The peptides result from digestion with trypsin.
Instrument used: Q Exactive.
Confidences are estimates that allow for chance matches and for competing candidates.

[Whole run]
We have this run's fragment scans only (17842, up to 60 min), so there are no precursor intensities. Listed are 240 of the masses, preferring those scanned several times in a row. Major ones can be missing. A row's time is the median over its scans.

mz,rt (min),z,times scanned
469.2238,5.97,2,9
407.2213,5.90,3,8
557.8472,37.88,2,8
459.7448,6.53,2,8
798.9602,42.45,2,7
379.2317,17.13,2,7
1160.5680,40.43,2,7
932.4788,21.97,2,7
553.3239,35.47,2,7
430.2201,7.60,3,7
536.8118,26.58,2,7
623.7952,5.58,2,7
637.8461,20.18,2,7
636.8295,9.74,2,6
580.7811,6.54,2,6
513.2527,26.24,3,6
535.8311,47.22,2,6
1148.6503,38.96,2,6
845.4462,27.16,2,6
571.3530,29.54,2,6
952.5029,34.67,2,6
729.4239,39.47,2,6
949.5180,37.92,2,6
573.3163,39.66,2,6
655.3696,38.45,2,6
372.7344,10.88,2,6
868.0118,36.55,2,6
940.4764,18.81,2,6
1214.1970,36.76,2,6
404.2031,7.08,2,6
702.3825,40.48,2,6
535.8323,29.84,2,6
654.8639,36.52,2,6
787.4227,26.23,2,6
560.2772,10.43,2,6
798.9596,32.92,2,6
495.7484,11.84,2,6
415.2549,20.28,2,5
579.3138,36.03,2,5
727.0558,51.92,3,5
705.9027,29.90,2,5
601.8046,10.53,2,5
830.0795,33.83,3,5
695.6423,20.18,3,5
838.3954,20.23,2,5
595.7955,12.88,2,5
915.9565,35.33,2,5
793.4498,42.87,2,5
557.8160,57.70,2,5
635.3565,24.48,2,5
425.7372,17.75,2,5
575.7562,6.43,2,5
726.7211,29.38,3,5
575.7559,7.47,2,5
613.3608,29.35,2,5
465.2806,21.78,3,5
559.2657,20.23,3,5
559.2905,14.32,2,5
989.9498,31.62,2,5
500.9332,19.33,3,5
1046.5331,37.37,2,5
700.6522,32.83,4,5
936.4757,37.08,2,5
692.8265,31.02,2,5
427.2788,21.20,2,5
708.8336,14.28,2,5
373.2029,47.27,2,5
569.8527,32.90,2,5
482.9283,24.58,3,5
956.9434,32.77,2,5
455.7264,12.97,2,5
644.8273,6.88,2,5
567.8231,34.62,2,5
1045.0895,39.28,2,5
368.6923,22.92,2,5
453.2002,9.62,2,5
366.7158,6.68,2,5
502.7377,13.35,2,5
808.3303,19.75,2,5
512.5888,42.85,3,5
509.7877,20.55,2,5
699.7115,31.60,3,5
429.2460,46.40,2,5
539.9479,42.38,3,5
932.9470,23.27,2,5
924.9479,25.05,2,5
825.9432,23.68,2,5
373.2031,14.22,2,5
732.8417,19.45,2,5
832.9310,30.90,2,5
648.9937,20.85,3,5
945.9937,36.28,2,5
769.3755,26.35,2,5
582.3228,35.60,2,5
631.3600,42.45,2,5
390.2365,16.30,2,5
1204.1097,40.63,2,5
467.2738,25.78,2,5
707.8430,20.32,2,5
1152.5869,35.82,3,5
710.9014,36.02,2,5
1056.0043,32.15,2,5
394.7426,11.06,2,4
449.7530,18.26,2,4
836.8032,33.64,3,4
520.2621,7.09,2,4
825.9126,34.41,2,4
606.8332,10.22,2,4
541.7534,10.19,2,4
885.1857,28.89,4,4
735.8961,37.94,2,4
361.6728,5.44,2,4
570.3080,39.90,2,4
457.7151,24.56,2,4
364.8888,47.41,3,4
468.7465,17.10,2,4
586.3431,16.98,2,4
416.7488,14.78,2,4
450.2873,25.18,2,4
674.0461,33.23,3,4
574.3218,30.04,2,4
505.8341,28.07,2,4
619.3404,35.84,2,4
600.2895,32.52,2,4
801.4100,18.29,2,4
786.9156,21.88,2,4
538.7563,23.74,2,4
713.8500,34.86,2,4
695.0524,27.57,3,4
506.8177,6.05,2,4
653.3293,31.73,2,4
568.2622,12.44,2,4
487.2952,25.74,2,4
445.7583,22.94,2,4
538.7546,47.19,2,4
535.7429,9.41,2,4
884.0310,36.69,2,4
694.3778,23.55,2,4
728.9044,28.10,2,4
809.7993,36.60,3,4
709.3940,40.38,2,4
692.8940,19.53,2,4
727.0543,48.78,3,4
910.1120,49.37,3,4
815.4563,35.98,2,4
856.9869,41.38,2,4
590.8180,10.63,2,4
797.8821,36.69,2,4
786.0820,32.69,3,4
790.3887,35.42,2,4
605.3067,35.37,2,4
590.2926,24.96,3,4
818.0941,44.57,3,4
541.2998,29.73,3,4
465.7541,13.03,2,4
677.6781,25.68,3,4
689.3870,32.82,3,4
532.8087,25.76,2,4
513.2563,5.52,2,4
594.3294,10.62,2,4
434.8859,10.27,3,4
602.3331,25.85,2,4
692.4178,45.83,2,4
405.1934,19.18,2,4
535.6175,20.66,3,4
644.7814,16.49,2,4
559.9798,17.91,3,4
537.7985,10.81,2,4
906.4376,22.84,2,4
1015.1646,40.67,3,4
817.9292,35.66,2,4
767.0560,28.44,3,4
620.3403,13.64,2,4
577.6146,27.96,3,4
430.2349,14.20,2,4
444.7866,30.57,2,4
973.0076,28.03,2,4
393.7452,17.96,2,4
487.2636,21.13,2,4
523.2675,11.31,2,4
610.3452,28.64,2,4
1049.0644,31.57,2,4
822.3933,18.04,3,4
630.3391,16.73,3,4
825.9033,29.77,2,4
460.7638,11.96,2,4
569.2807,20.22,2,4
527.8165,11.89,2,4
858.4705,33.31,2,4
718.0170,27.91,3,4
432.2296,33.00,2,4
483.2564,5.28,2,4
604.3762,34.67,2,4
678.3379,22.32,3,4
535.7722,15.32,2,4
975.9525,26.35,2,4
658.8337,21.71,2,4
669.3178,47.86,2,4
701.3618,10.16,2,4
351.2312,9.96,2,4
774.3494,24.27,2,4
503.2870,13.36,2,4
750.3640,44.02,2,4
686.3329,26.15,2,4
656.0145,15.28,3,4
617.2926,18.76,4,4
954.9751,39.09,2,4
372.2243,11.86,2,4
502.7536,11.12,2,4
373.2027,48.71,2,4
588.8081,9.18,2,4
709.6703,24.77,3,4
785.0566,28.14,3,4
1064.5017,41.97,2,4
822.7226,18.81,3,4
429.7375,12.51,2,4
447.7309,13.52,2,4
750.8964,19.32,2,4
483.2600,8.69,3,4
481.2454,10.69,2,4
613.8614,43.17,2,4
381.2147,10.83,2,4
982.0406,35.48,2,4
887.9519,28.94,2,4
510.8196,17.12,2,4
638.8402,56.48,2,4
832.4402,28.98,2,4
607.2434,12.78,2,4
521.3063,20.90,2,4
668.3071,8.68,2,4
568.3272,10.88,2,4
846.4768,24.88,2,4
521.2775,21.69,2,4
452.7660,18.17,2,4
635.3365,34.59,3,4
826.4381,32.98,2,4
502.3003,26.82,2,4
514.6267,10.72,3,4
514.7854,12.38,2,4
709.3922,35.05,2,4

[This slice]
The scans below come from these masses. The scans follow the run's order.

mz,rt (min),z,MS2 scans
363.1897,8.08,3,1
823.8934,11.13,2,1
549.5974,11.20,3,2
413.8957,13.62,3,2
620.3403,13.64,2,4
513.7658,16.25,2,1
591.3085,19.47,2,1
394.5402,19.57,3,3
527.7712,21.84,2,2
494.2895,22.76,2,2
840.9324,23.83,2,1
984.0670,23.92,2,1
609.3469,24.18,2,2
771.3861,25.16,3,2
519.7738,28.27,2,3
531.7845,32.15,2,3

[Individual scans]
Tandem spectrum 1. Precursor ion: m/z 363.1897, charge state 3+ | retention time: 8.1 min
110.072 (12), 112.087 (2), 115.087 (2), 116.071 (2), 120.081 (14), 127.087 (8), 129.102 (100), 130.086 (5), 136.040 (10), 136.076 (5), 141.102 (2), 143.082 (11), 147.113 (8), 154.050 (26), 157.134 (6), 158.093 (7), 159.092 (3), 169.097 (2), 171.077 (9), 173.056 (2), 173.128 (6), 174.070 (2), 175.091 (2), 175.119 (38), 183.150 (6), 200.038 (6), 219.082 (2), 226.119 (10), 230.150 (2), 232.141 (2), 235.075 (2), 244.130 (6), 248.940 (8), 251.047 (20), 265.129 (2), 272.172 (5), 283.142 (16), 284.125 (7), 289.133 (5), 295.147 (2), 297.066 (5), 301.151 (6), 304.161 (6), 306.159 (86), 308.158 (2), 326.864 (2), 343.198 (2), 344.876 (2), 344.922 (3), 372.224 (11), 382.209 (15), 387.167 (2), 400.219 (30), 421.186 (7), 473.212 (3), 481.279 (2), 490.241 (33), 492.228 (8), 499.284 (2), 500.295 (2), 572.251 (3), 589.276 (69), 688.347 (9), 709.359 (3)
Ions assigned: a2 129.102, y2 306.159, y5 589.276, y1 175.119, b4 400.219, b4-H2O 382.209, a4 372.224, y6 688.347, y4 492.228, y3 421.186, y1-NH3 158.093, internal PAD 284.125, internal GDK 301.151, a3 244.130, y2-NH3 289.133, y5-NH3 572.251, imm. R-NH3 112.087, internal PA-CO 141.102, b5-H2O 481.279, internal GD 173.056, b5 499.284, internal PA 169.097, internal DKV 343.198
Sequence: VGDKVPADMR, 0.99

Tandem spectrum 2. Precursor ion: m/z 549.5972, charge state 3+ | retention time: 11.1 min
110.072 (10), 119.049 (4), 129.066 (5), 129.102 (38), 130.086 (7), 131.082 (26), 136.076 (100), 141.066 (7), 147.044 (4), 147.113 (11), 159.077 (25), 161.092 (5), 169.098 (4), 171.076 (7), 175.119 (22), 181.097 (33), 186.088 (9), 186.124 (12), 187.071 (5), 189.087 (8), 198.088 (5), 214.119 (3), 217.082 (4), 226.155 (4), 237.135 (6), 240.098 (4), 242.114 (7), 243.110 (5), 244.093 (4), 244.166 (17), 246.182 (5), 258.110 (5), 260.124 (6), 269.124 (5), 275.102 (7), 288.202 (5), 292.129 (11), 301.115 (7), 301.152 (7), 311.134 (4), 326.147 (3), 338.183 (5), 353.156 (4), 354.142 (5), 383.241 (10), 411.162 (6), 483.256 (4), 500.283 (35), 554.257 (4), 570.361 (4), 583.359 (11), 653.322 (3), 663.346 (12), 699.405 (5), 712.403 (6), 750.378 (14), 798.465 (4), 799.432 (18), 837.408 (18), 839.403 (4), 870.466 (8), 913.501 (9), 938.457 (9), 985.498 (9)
Ions assigned: imm. Y 136.076, y1-H2O 129.102, y7 799.432, y1 147.113, y5 583.359, b2 292.129, y3 383.241, imm. H 110.072, internal GGA 186.088, y9 985.498, y8 870.466, b2-NH3 275.102, y1-NH3 130.086, internal GGAD 301.115, y6 712.403, y2 246.182, internal QGG 243.110, internal SLH 338.183, internal ADA 258.110, internal GAD 244.093
Sequence: YQGGAGGADASESLHVK, 0.99

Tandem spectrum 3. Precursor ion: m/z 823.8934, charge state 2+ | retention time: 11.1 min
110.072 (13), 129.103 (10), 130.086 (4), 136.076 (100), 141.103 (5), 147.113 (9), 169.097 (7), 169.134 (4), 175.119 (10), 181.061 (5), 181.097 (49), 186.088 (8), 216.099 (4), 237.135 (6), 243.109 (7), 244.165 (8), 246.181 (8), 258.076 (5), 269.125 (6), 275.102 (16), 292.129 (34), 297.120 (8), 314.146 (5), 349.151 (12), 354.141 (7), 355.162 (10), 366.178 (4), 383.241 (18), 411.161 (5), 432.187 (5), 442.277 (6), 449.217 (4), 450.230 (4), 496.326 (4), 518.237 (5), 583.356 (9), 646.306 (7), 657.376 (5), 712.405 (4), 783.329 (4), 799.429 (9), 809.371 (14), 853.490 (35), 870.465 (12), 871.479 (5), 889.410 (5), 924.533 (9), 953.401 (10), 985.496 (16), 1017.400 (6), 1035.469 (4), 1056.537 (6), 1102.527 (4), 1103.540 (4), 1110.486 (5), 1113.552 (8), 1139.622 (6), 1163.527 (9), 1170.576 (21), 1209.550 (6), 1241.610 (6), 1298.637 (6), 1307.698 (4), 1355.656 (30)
Same neutral mass as scan 2, in a different charge state and at about the same time. The peaks in common include scan 2's y1, y2, y3, y5, y6, y7, y8 and y9.
Ions assigned: imm. Y 136.076, b2 292.129, y15 1355.656, y12 1170.576, y3 383.241, b2-NH3 275.102, y9 985.496, imm. H 110.072, y8 870.465, b3 349.151, y1-H2O 129.103, y7 799.429, y5 583.356, y1 147.113, y2 246.181, y11 1113.552, internal QG 186.088, internal QGG 243.109, y10 1056.537, internal HV 237.135, y14 1298.637, y13 1241.610, internal QGGA 314.146, y4 496.326, y6 712.405, y1-NH3 130.086
Sequence: YQGGAGGADASESLHVK, 0.99

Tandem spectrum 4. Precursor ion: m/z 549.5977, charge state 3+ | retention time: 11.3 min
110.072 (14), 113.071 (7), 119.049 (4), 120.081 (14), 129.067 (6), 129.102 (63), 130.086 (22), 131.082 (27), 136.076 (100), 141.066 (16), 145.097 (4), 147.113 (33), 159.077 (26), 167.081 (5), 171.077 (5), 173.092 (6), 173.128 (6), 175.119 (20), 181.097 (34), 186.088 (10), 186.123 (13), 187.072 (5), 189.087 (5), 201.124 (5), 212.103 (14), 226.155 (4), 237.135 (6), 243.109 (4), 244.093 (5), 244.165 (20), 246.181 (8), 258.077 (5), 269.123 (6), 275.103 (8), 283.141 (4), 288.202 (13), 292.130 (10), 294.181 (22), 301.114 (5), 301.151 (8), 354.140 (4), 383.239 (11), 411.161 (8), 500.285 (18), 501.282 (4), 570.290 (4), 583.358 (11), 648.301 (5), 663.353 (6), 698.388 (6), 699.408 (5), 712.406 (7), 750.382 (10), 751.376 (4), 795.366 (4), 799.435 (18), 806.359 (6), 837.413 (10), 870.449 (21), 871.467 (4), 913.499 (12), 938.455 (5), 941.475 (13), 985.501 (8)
The same neutral mass as scan 3, in a different charge state and at about the same time. Recurring here: that scan's b2, y1, y2, y3, y5, y6, y7 and y9.
Ions assigned: imm. Y 136.076, y1-H2O 129.102, y1 147.113, y1-NH3 130.086, y7 799.435, imm. H 110.072, y3 383.239, y5 583.358, internal GGA 186.088, b2 292.130, y9 985.501, y2 246.181, b2-NH3 275.103, y6 712.406, internal GGAD 301.114, internal GAD 244.093, internal QGG 243.109
Sequence: YQGGAGGADASESLHVK, 0.99

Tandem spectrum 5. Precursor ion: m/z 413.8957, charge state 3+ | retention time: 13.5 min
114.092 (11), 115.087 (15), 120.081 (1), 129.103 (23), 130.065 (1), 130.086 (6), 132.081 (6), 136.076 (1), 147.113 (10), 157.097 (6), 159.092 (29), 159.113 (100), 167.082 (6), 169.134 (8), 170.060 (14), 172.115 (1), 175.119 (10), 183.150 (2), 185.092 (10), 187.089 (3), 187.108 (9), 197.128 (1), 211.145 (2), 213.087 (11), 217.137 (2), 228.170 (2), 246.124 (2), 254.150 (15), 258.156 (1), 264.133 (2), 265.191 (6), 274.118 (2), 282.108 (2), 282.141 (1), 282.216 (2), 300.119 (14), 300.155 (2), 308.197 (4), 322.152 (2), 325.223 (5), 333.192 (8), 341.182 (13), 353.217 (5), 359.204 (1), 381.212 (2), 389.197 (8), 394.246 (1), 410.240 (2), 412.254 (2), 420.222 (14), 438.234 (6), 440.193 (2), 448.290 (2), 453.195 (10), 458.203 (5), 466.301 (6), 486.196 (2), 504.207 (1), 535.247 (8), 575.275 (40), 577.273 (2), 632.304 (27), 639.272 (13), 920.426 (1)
Ions assigned: imm. W 159.092, y5 632.304, y1-H2O 129.103, internal PDS 300.119, y3 420.222, y1 147.113, y2 333.192, y4 535.247, y1-NH3 130.086, b7 2+ 353.217, b3 325.223, b3-NH3 308.197, internal KPSP 410.240, b2-NH3 211.145, b4 412.254, internal PSPV 381.212, internal PDS-H2O 282.108, b2 228.170, internal PDSW 486.196, b4-H2O 394.246
Sequence: VKPSPVPDSWK, 0.99

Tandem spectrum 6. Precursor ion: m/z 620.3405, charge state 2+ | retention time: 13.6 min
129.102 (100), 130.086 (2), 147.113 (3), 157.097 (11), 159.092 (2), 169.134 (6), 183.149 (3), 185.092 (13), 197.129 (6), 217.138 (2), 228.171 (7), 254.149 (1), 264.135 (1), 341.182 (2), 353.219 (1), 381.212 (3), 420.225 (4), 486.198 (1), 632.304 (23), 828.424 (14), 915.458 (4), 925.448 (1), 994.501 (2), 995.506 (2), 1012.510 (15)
The same neutral mass as scan 5, at another charge and at about the same time. Shared peaks include that scan's b2, b7 2+, y1, y3 and y5.
Ions assigned: y1-H2O 129.102, y5 632.304, y9 1012.510, y7 828.424, b2 228.171, y8 915.458, y3 420.225, y1 147.113, internal PSPV 381.212, y9-H2O isotope 995.506, y9-H2O 994.501, y1-NH3 130.086, imm. W 159.092, b7 2+ 353.219, internal PDSW 486.198
Sequence: VKPSPVPDSWK, 0.99

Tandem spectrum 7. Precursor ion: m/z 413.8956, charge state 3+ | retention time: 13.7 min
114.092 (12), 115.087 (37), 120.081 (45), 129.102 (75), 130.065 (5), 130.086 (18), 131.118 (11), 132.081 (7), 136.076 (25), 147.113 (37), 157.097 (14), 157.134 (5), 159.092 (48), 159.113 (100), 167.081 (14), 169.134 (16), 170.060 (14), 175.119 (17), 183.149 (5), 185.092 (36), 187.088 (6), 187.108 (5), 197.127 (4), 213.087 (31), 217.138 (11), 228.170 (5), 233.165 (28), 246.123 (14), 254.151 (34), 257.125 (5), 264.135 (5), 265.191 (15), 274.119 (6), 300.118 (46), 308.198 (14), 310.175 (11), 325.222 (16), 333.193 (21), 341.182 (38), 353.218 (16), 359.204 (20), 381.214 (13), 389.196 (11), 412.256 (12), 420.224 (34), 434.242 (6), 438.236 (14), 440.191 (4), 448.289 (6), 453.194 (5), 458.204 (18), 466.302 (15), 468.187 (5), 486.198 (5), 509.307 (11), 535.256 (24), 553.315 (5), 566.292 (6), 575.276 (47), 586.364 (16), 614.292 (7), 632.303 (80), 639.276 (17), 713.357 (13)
The same precursor as scan 5 and at about the same time. The peaks in common include that scan's b3, b4, b7 2+, y1, y2, y3, y4 and y5.
Ions assigned: y5 632.303, y1-H2O 129.102, imm. W 159.092, internal PDS 300.118, y1 147.113, y3 420.224, y4 535.256, y2 333.193, y1-NH3 130.086, b3 325.222, b7 2+ 353.218, b3-NH3 308.198, y6-H2O 713.357, internal PSPV 381.214, b4 412.256, b5 509.307, y5-H2O 614.292, b2 228.170, internal PDSW 486.198
Sequence: VKPSPVPDSWK, 0.99

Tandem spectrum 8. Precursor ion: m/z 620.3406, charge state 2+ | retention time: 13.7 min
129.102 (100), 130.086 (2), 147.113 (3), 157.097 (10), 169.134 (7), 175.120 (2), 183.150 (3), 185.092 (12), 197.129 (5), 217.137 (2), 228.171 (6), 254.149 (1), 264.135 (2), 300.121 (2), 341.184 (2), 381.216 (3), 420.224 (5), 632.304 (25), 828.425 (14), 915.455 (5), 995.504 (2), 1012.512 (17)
The same precursor as scan 6 and at about the same time. Shared peaks include scan 6's b2, y1, y3, y5, y7, y8 and y9.
Ions assigned: y1-H2O 129.102, y5 632.304, y9 1012.512, y7 828.425, b2 228.171, y3 420.224, y8 915.455, y1 147.113, internal PSPV 381.216, y1-NH3 130.086, internal PDS 300.121
Sequence: VKPSPVPDSWK, 0.99

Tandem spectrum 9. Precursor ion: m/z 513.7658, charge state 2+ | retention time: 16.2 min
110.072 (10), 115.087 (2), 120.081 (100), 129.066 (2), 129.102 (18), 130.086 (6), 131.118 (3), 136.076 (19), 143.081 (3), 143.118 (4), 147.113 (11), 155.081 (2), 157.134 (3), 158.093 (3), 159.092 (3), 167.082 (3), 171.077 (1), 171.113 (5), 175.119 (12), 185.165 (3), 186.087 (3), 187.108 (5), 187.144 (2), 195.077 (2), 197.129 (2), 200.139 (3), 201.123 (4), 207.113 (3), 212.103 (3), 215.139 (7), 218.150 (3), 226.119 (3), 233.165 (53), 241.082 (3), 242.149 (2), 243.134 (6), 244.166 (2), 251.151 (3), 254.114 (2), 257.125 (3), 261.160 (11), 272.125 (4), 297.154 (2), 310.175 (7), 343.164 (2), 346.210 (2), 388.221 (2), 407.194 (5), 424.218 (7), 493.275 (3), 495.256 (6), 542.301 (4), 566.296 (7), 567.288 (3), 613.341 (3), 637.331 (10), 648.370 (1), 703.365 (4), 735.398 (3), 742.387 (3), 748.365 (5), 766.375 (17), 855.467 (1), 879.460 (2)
Ions assigned: imm. F 120.081, a2 233.165, imm. Y 136.076, y1-H2O 129.102, y7 766.375, y1 147.113, b2 261.160, y6 637.331, y3 424.218, internal LE-CO 215.139, y5 566.296, y2 310.175, internal LE 243.134, y4 495.256, y1-NH3 130.086, y7-H2O 748.365, y3-NH3 407.194, internal EAA 272.125, internal AAN 257.125, internal AA 143.081, internal AN 186.087, internal AN-CO 158.093, internal EAA-H2O 254.114, y8 879.460, internal AA-CO 115.087, internal EAAA 343.164
Sequence: FLEAAANYK, 0.99

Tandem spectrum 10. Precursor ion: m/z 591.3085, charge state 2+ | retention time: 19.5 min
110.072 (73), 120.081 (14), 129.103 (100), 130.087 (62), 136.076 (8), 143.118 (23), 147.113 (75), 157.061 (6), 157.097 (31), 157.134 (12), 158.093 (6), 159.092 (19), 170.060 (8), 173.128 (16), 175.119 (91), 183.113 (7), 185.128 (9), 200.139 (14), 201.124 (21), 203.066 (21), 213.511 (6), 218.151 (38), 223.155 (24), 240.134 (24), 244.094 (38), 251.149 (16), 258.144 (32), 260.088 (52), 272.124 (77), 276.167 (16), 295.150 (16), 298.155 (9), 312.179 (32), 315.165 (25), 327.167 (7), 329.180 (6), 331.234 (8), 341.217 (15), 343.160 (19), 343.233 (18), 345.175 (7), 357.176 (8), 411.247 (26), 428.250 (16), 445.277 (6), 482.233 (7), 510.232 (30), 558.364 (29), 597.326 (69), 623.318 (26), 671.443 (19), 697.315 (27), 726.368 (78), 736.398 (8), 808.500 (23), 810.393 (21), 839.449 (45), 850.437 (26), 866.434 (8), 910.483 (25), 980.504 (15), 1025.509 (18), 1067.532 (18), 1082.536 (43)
Ions assigned: a2 129.103, y1 175.119, y5 726.368, b3 272.124, imm. H 110.072, y4 597.326, y6 839.449, y9 1082.536, internal GDA 244.094, y2 312.179, b2 157.097, y3 411.247, y7 910.483, a4 315.165, imm. W 159.092, b4 343.160, y8 1025.509, y2-NH3 295.150, internal AL-CO 157.134, internal AL 185.128, internal GDAL 357.176, y1-NH3 158.093
Sequence: VGDALEWVHR, 0.99
Probable second peptide in the scan: ISGLIYEETR [z=2] - b2 201.124, b3 258.144, y2 276.167, y5 697.315, y6 810.393, y8 980.504, y9 1067.532

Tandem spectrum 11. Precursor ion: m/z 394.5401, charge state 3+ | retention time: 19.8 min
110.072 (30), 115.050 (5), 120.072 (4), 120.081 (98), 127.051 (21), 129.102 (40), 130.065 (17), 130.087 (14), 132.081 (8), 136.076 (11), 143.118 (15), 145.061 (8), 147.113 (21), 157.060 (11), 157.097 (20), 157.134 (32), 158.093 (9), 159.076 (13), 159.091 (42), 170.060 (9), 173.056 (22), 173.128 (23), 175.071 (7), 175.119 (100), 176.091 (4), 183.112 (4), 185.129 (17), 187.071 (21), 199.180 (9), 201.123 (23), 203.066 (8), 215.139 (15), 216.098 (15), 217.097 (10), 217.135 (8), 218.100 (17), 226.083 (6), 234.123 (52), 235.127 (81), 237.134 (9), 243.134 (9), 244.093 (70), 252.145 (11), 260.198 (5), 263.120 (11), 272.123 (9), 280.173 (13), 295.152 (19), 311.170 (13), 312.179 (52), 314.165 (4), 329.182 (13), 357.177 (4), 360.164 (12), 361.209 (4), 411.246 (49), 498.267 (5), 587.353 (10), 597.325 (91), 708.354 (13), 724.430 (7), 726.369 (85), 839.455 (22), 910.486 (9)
The same neutral mass as scan 10, in a different charge state and at about the same time. Recurring here: scan 10's b3, y1, y2, y3, y4, y5, y6 and y7.
Ions assigned: y1 175.119, y4 597.325, y5 726.369, internal GDA 244.093, y2 312.179, y3 411.246, imm. W 159.091, a2 129.102, internal AL-CO 157.134, imm. H 110.072, y6 839.455, internal GD 173.056, internal DA 187.071, b2 157.097, y2-NH3 295.152, internal AL 185.129, internal LE-CO 215.139, internal DA-CO 159.076, y5-H2O 708.354, y1-NH3 158.093, internal LE 243.134, internal VH 237.134, b3 272.123, y7 910.486, internal GD-CO 145.061, internal GDAL 357.177
Sequence: VGDALEWVHR, 0.99

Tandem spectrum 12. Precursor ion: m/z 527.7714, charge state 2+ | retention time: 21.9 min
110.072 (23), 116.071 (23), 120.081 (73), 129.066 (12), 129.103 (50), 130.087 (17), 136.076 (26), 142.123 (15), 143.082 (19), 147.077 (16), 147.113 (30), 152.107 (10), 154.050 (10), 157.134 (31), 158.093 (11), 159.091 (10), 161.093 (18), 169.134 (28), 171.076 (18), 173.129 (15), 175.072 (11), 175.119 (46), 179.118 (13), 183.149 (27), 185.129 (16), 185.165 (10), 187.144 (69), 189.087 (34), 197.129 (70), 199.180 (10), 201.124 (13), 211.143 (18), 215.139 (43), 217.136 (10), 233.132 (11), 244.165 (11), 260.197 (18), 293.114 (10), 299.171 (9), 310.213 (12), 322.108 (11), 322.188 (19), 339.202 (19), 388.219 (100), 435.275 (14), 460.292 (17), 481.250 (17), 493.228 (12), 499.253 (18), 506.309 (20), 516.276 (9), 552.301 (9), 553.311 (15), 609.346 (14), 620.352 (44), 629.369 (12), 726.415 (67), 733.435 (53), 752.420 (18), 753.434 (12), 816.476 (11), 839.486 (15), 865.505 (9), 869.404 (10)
Ions assigned: imm. F 120.081, y6 733.435, y1 175.119, y5 620.352, y4 506.309, y2 322.188, a2 147.077, y3 435.275, b3 322.108, b2 175.072, y7-CH4SO 816.476, y1-NH3 158.093, internal LNA 299.171
Sequence: SSM[Oxidation]LNALFR, 0.99

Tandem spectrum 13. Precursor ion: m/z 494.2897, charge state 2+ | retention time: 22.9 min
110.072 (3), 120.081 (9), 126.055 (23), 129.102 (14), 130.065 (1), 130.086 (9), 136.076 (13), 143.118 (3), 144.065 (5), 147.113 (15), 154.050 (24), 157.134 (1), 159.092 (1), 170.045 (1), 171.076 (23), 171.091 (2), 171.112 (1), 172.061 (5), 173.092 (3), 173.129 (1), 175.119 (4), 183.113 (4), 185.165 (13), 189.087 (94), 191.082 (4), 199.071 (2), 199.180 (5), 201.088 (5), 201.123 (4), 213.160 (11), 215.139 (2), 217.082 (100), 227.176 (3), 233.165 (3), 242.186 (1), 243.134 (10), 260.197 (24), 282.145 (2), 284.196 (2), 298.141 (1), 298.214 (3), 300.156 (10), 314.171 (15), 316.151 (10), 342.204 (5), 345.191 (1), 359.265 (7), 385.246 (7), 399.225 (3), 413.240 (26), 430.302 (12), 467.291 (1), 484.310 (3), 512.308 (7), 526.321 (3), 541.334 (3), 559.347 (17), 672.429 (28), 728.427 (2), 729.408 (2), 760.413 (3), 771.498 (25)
Ions assigned: b2 217.082, a2 189.087, y6 672.429, internal VLEA 413.240, y7 771.498, y2 260.197, y5 559.347, y1 147.113, internal LEA 314.171, y1-H2O 129.102, internal VL-CO 185.165, y4 430.302, internal VL 213.160, b3 316.151, internal EAV 300.156, internal LE 243.134, y1-NH3 130.086, y3 359.265, internal EA 201.088, internal EVL 342.204, internal AV-CO 143.118, y5-H2O 541.334, internal EA-CO 173.092, internal EAV-H2O 282.145, internal AVL 284.196, internal LE-CO 215.139, b2-H2O 199.071, internal AV 171.112, y2-H2O 242.186, b3-H2O 298.141
Sequence: SEVLEAVLK, 0.99

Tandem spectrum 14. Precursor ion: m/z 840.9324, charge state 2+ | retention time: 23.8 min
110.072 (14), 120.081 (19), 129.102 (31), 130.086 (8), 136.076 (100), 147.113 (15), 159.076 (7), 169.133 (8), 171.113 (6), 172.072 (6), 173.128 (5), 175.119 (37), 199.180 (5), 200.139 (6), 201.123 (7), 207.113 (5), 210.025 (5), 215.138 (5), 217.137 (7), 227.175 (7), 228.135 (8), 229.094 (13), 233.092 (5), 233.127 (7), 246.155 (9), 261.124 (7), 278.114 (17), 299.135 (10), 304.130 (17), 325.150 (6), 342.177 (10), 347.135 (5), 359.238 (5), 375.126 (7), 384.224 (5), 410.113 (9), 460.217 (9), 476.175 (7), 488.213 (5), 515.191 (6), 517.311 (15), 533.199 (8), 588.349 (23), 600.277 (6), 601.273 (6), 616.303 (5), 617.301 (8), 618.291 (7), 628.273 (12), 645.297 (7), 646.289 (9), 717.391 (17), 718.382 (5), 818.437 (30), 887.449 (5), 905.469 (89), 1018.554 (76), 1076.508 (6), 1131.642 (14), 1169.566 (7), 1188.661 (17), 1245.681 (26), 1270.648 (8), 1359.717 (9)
Ions assigned: imm. Y 136.076, y9 905.469, y10 1018.554, y1 175.119, y8 818.437, y13 1245.681, y6 588.349, b3-H2O 304.130, internal YN 278.114, y12 1188.661, y7 717.391, y5 517.311, y11 1131.642, internal NGG 229.094, internal NGGL 342.177, y14 1359.717, b7-NH3 646.289, y2 246.155, internal GGL 228.135, b6-NH3 533.199, b7-H2O 645.297, b2 159.076, internal LS 201.123, b5-NH3 476.175, internal LL 227.175, internal GL 171.113, internal NG 172.072, internal LL-CO 199.180, y3 359.238, internal LS-CO 173.128, internal TL 215.138, y9-H2O 887.449
Sequence: GTYNGGLLSTEAGTLAR, 0.95

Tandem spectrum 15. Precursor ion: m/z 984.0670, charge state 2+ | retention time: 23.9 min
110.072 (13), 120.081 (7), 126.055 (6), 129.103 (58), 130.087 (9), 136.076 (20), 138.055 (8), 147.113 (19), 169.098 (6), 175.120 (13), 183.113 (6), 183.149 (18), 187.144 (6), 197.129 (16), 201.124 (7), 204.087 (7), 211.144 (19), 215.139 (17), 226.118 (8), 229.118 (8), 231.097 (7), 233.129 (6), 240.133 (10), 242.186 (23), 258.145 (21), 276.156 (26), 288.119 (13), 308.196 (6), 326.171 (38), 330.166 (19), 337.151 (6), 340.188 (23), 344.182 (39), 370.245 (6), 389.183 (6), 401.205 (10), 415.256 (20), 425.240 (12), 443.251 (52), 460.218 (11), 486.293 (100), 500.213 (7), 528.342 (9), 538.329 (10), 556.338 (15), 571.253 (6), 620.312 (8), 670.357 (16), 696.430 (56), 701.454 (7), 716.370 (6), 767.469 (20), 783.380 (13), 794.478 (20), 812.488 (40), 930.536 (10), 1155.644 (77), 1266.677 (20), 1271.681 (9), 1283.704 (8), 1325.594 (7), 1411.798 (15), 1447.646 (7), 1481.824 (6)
Ions assigned: y4 486.293, y10 1155.644, y1-H2O 129.103, y6 696.430, b4 443.251, b7 812.488, b3 344.182, b3-H2O 326.171, y2 276.156, internal LK 242.186, internal PIE 340.188, y2-H2O 258.145, y7 767.469, b7-H2O 794.478, y11-NH3 1266.677, a4 415.256, imm. Y 136.076, y1 147.113, internal PL 211.144, internal TEV 330.166, internal PL-CO 183.149, b2 215.139, b2-H2O 197.129, internal PQYAPL 670.357, y12 1411.798, b5 556.338, b4-H2O 425.240, internal PQYA 460.218, b5-H2O 538.329, y8 930.536, a5 528.342, y1-NH3 130.087, internal EV 229.118, internal QP 226.118, y11 1283.704, internal TE 231.097, internal EV-CO 201.124, internal PQY 389.183, a2 187.144, internal AP 169.098, internal PLP 308.196, internal LKQ 370.245
Sequence: LTEVLKQPQYAPLPIEK, 0.99

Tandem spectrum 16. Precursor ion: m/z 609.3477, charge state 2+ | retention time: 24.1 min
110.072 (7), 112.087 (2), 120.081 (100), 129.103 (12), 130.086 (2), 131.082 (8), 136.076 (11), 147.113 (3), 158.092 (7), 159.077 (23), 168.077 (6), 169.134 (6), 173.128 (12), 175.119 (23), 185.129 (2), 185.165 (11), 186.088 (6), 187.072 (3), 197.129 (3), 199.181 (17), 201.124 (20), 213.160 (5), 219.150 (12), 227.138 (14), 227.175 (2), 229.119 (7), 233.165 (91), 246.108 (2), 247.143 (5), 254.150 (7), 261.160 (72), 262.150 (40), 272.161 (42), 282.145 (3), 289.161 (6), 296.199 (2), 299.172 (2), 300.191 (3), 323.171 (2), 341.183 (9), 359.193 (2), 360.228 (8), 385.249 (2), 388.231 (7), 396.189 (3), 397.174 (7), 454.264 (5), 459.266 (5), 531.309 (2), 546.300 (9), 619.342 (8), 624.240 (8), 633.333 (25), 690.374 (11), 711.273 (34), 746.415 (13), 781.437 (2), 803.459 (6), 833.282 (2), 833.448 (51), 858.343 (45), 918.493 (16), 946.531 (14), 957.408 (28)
Ions assigned: y9 833.448, b3 272.161, y7 633.333, y1 175.119, b2 159.077, y10 946.531, y8 746.415, y6 546.300, a2 131.082, b3-H2O 254.150, y1-NH3 158.092, y4 388.231, y3 289.161, y5 459.266, b5-H2O 454.264, imm. R-NH3 112.087, internal SSA 246.108, internal LSSA 359.193, b4 385.249
Sequence: SALLSLSSAVGGR, 0.99

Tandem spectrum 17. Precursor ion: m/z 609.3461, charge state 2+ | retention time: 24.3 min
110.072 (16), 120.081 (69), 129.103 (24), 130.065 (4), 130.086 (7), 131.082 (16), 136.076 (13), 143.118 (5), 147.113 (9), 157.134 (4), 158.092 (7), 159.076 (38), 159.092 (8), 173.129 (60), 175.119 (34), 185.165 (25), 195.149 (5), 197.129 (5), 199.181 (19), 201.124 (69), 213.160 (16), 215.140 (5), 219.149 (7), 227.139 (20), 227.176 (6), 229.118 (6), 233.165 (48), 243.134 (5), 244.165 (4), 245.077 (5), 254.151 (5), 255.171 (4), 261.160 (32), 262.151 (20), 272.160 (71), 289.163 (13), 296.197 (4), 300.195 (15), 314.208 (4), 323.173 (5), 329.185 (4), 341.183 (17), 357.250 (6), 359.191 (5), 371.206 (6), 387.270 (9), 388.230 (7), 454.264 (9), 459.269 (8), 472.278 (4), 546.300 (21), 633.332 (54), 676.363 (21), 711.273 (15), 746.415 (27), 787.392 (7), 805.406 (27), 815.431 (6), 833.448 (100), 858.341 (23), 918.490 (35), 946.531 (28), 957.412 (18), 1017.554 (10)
Same precursor as scan 16 and at about the same time. Shared peaks include that scan's y3, y4, y5, y6, y7, y8, y9 and y10.
Ions assigned: y9 833.448, b3 272.160, y7 633.332, b2 159.076, y1 175.119, y10 946.531, y8 746.415, y6 546.300, a2 131.082, y3 289.163, b5-H2O 454.264, y5 459.269, y1-NH3 158.092, y4 388.230, y9-H2O 815.431, y4-NH3 371.206, b3-H2O 254.151, internal LSSA 359.191, b5 472.278, internal LLS-H2O 296.197, internal LLS 314.208, a3 244.165
Sequence: SALLSLSSAVGGR, 0.99

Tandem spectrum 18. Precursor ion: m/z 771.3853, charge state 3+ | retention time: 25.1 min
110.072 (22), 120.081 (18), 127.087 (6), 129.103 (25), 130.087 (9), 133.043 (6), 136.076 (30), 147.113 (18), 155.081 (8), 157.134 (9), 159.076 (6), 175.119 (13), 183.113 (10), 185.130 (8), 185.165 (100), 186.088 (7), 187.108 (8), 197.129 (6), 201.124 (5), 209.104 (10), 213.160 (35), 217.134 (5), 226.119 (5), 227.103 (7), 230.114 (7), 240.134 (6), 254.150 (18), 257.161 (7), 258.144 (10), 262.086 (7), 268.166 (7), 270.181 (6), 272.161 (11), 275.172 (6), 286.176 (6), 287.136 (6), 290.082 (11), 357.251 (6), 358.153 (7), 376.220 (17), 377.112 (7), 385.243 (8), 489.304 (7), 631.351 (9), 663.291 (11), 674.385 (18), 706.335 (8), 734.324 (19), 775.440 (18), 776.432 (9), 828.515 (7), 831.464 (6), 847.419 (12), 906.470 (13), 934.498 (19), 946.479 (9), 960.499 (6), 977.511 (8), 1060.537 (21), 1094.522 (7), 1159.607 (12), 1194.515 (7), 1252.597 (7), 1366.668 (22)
Ions assigned: a2 185.165, b2 213.160, imm. Y 136.076, y1-H2O 129.103, imm. H 110.072, y12 1366.668, internal LGT-H2O 254.150, y1 147.113, imm. F 120.081, y6 674.385, y3 376.220, y8 906.470, internal LGT 272.161, internal HA 209.104, y2-NH3 258.144, b9 946.479, y1-NH3 130.087, y9 977.511, y4 489.304, internal GQ 186.088, internal TQ 230.114, internal GYH 358.153, y2-H2O 257.161, y11-NH3 1252.597, internal PE 227.103, y2 275.172, internal TGQ 287.136, b3 270.181, internal GT 159.076
Sequence: VLGTFGYHAPEYAMTGQLTQK, 0.70 / VLGTFGYHAPEYAMTGQITQK, 0.25
These differ only by I and L, which have the same mass.

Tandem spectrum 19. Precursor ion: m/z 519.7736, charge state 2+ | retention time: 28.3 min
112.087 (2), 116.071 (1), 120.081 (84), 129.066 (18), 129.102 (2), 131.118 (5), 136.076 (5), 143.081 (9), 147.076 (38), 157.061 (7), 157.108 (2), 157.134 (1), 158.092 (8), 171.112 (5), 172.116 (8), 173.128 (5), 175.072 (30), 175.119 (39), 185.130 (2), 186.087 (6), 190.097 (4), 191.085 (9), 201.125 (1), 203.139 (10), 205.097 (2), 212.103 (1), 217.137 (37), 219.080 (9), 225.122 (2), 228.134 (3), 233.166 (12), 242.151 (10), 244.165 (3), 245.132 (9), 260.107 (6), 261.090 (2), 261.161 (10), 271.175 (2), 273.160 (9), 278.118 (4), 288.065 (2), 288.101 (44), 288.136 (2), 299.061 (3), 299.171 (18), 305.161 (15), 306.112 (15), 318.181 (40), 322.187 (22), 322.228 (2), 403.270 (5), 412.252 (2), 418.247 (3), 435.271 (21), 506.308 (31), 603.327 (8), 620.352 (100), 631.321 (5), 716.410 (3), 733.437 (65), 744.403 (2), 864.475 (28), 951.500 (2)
Relative to scan 12, this peptide measures about 16.00 Da lighter. Shared peaks include scan 12's b2, y1, y2, y3, y4, y5 and y6. Shifted by that mass: scan 12's b3 to 306.112.
Ions assigned: y5 620.352, imm. F 120.081, y6 733.437, b3-H2O 288.101, y1 175.119, a2 147.076, internal ML-CO 217.137, y4 506.308, b2 175.072, y7 864.475, y2 322.187, y3 435.271, internal LNA 299.171, y2-NH3 305.161, b3 306.112, internal LF-CO 233.166, internal LF 261.161, internal SM 219.080, internal SM-CO 191.085, internal ML 245.132, y5-NH3 603.327, y1-NH3 158.092, b2-H2O 157.061, internal NA 186.087, a3 278.118, y6-NH3 716.410, y3-NH3 418.247, internal LN 228.134, internal AL 185.130, y8 951.500, internal LNAL 412.252, y1-H2O 157.108, imm. R-NH3 112.087, internal AL-CO 157.134
Sequence: SSMLNALFR, 0.99

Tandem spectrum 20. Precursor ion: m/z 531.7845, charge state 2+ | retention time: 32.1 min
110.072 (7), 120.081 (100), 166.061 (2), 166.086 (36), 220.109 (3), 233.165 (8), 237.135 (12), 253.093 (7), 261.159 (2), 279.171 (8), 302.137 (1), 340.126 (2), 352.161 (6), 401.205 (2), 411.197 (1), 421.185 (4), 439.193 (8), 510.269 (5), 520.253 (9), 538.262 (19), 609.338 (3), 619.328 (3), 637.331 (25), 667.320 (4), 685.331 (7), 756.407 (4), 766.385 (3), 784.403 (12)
Ions assigned: imm. F 120.081, y1 166.086, b6 637.331, b5 538.262, b7 784.403, b2 237.135, b5-H2O 520.253, y2 279.171, b4 439.193, imm. H 110.072, internal HD 253.093, b3 352.161, a5 510.269, a7 756.407, b4-H2O 421.185, b7-H2O 766.385, a6 609.338, y2-H2O 261.159, internal DSVV 401.205, internal HDS 340.126, a4 411.197, internal DSV 302.137
Sequence: VHDSVVFIF, 0.99

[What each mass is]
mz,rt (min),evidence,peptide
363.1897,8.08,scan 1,VGDKVPADMR
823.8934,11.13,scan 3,YQGGAGGADASESLHVK
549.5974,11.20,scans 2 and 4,YQGGAGGADASESLHVK
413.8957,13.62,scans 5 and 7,VKPSPVPDSWK
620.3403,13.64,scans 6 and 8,VKPSPVPDSWK
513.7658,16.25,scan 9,FLEAAANYK
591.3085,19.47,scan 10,VGDALEWVHR
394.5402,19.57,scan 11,VGDALEWVHR
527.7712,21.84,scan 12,SSM[Oxidation]LNALFR
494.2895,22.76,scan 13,SEVLEAVLK
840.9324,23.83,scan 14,GTYNGGLLSTEAGTLAR
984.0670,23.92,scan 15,LTEVLKQPQYAPLPIEK
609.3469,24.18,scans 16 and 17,SALLSLSSAVGGR
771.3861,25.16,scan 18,VLGTFGYHAPEYAMTGQLTQK (I or L uncertain)
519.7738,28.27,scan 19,SSMLNALFR
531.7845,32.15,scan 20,VHDSVVFIF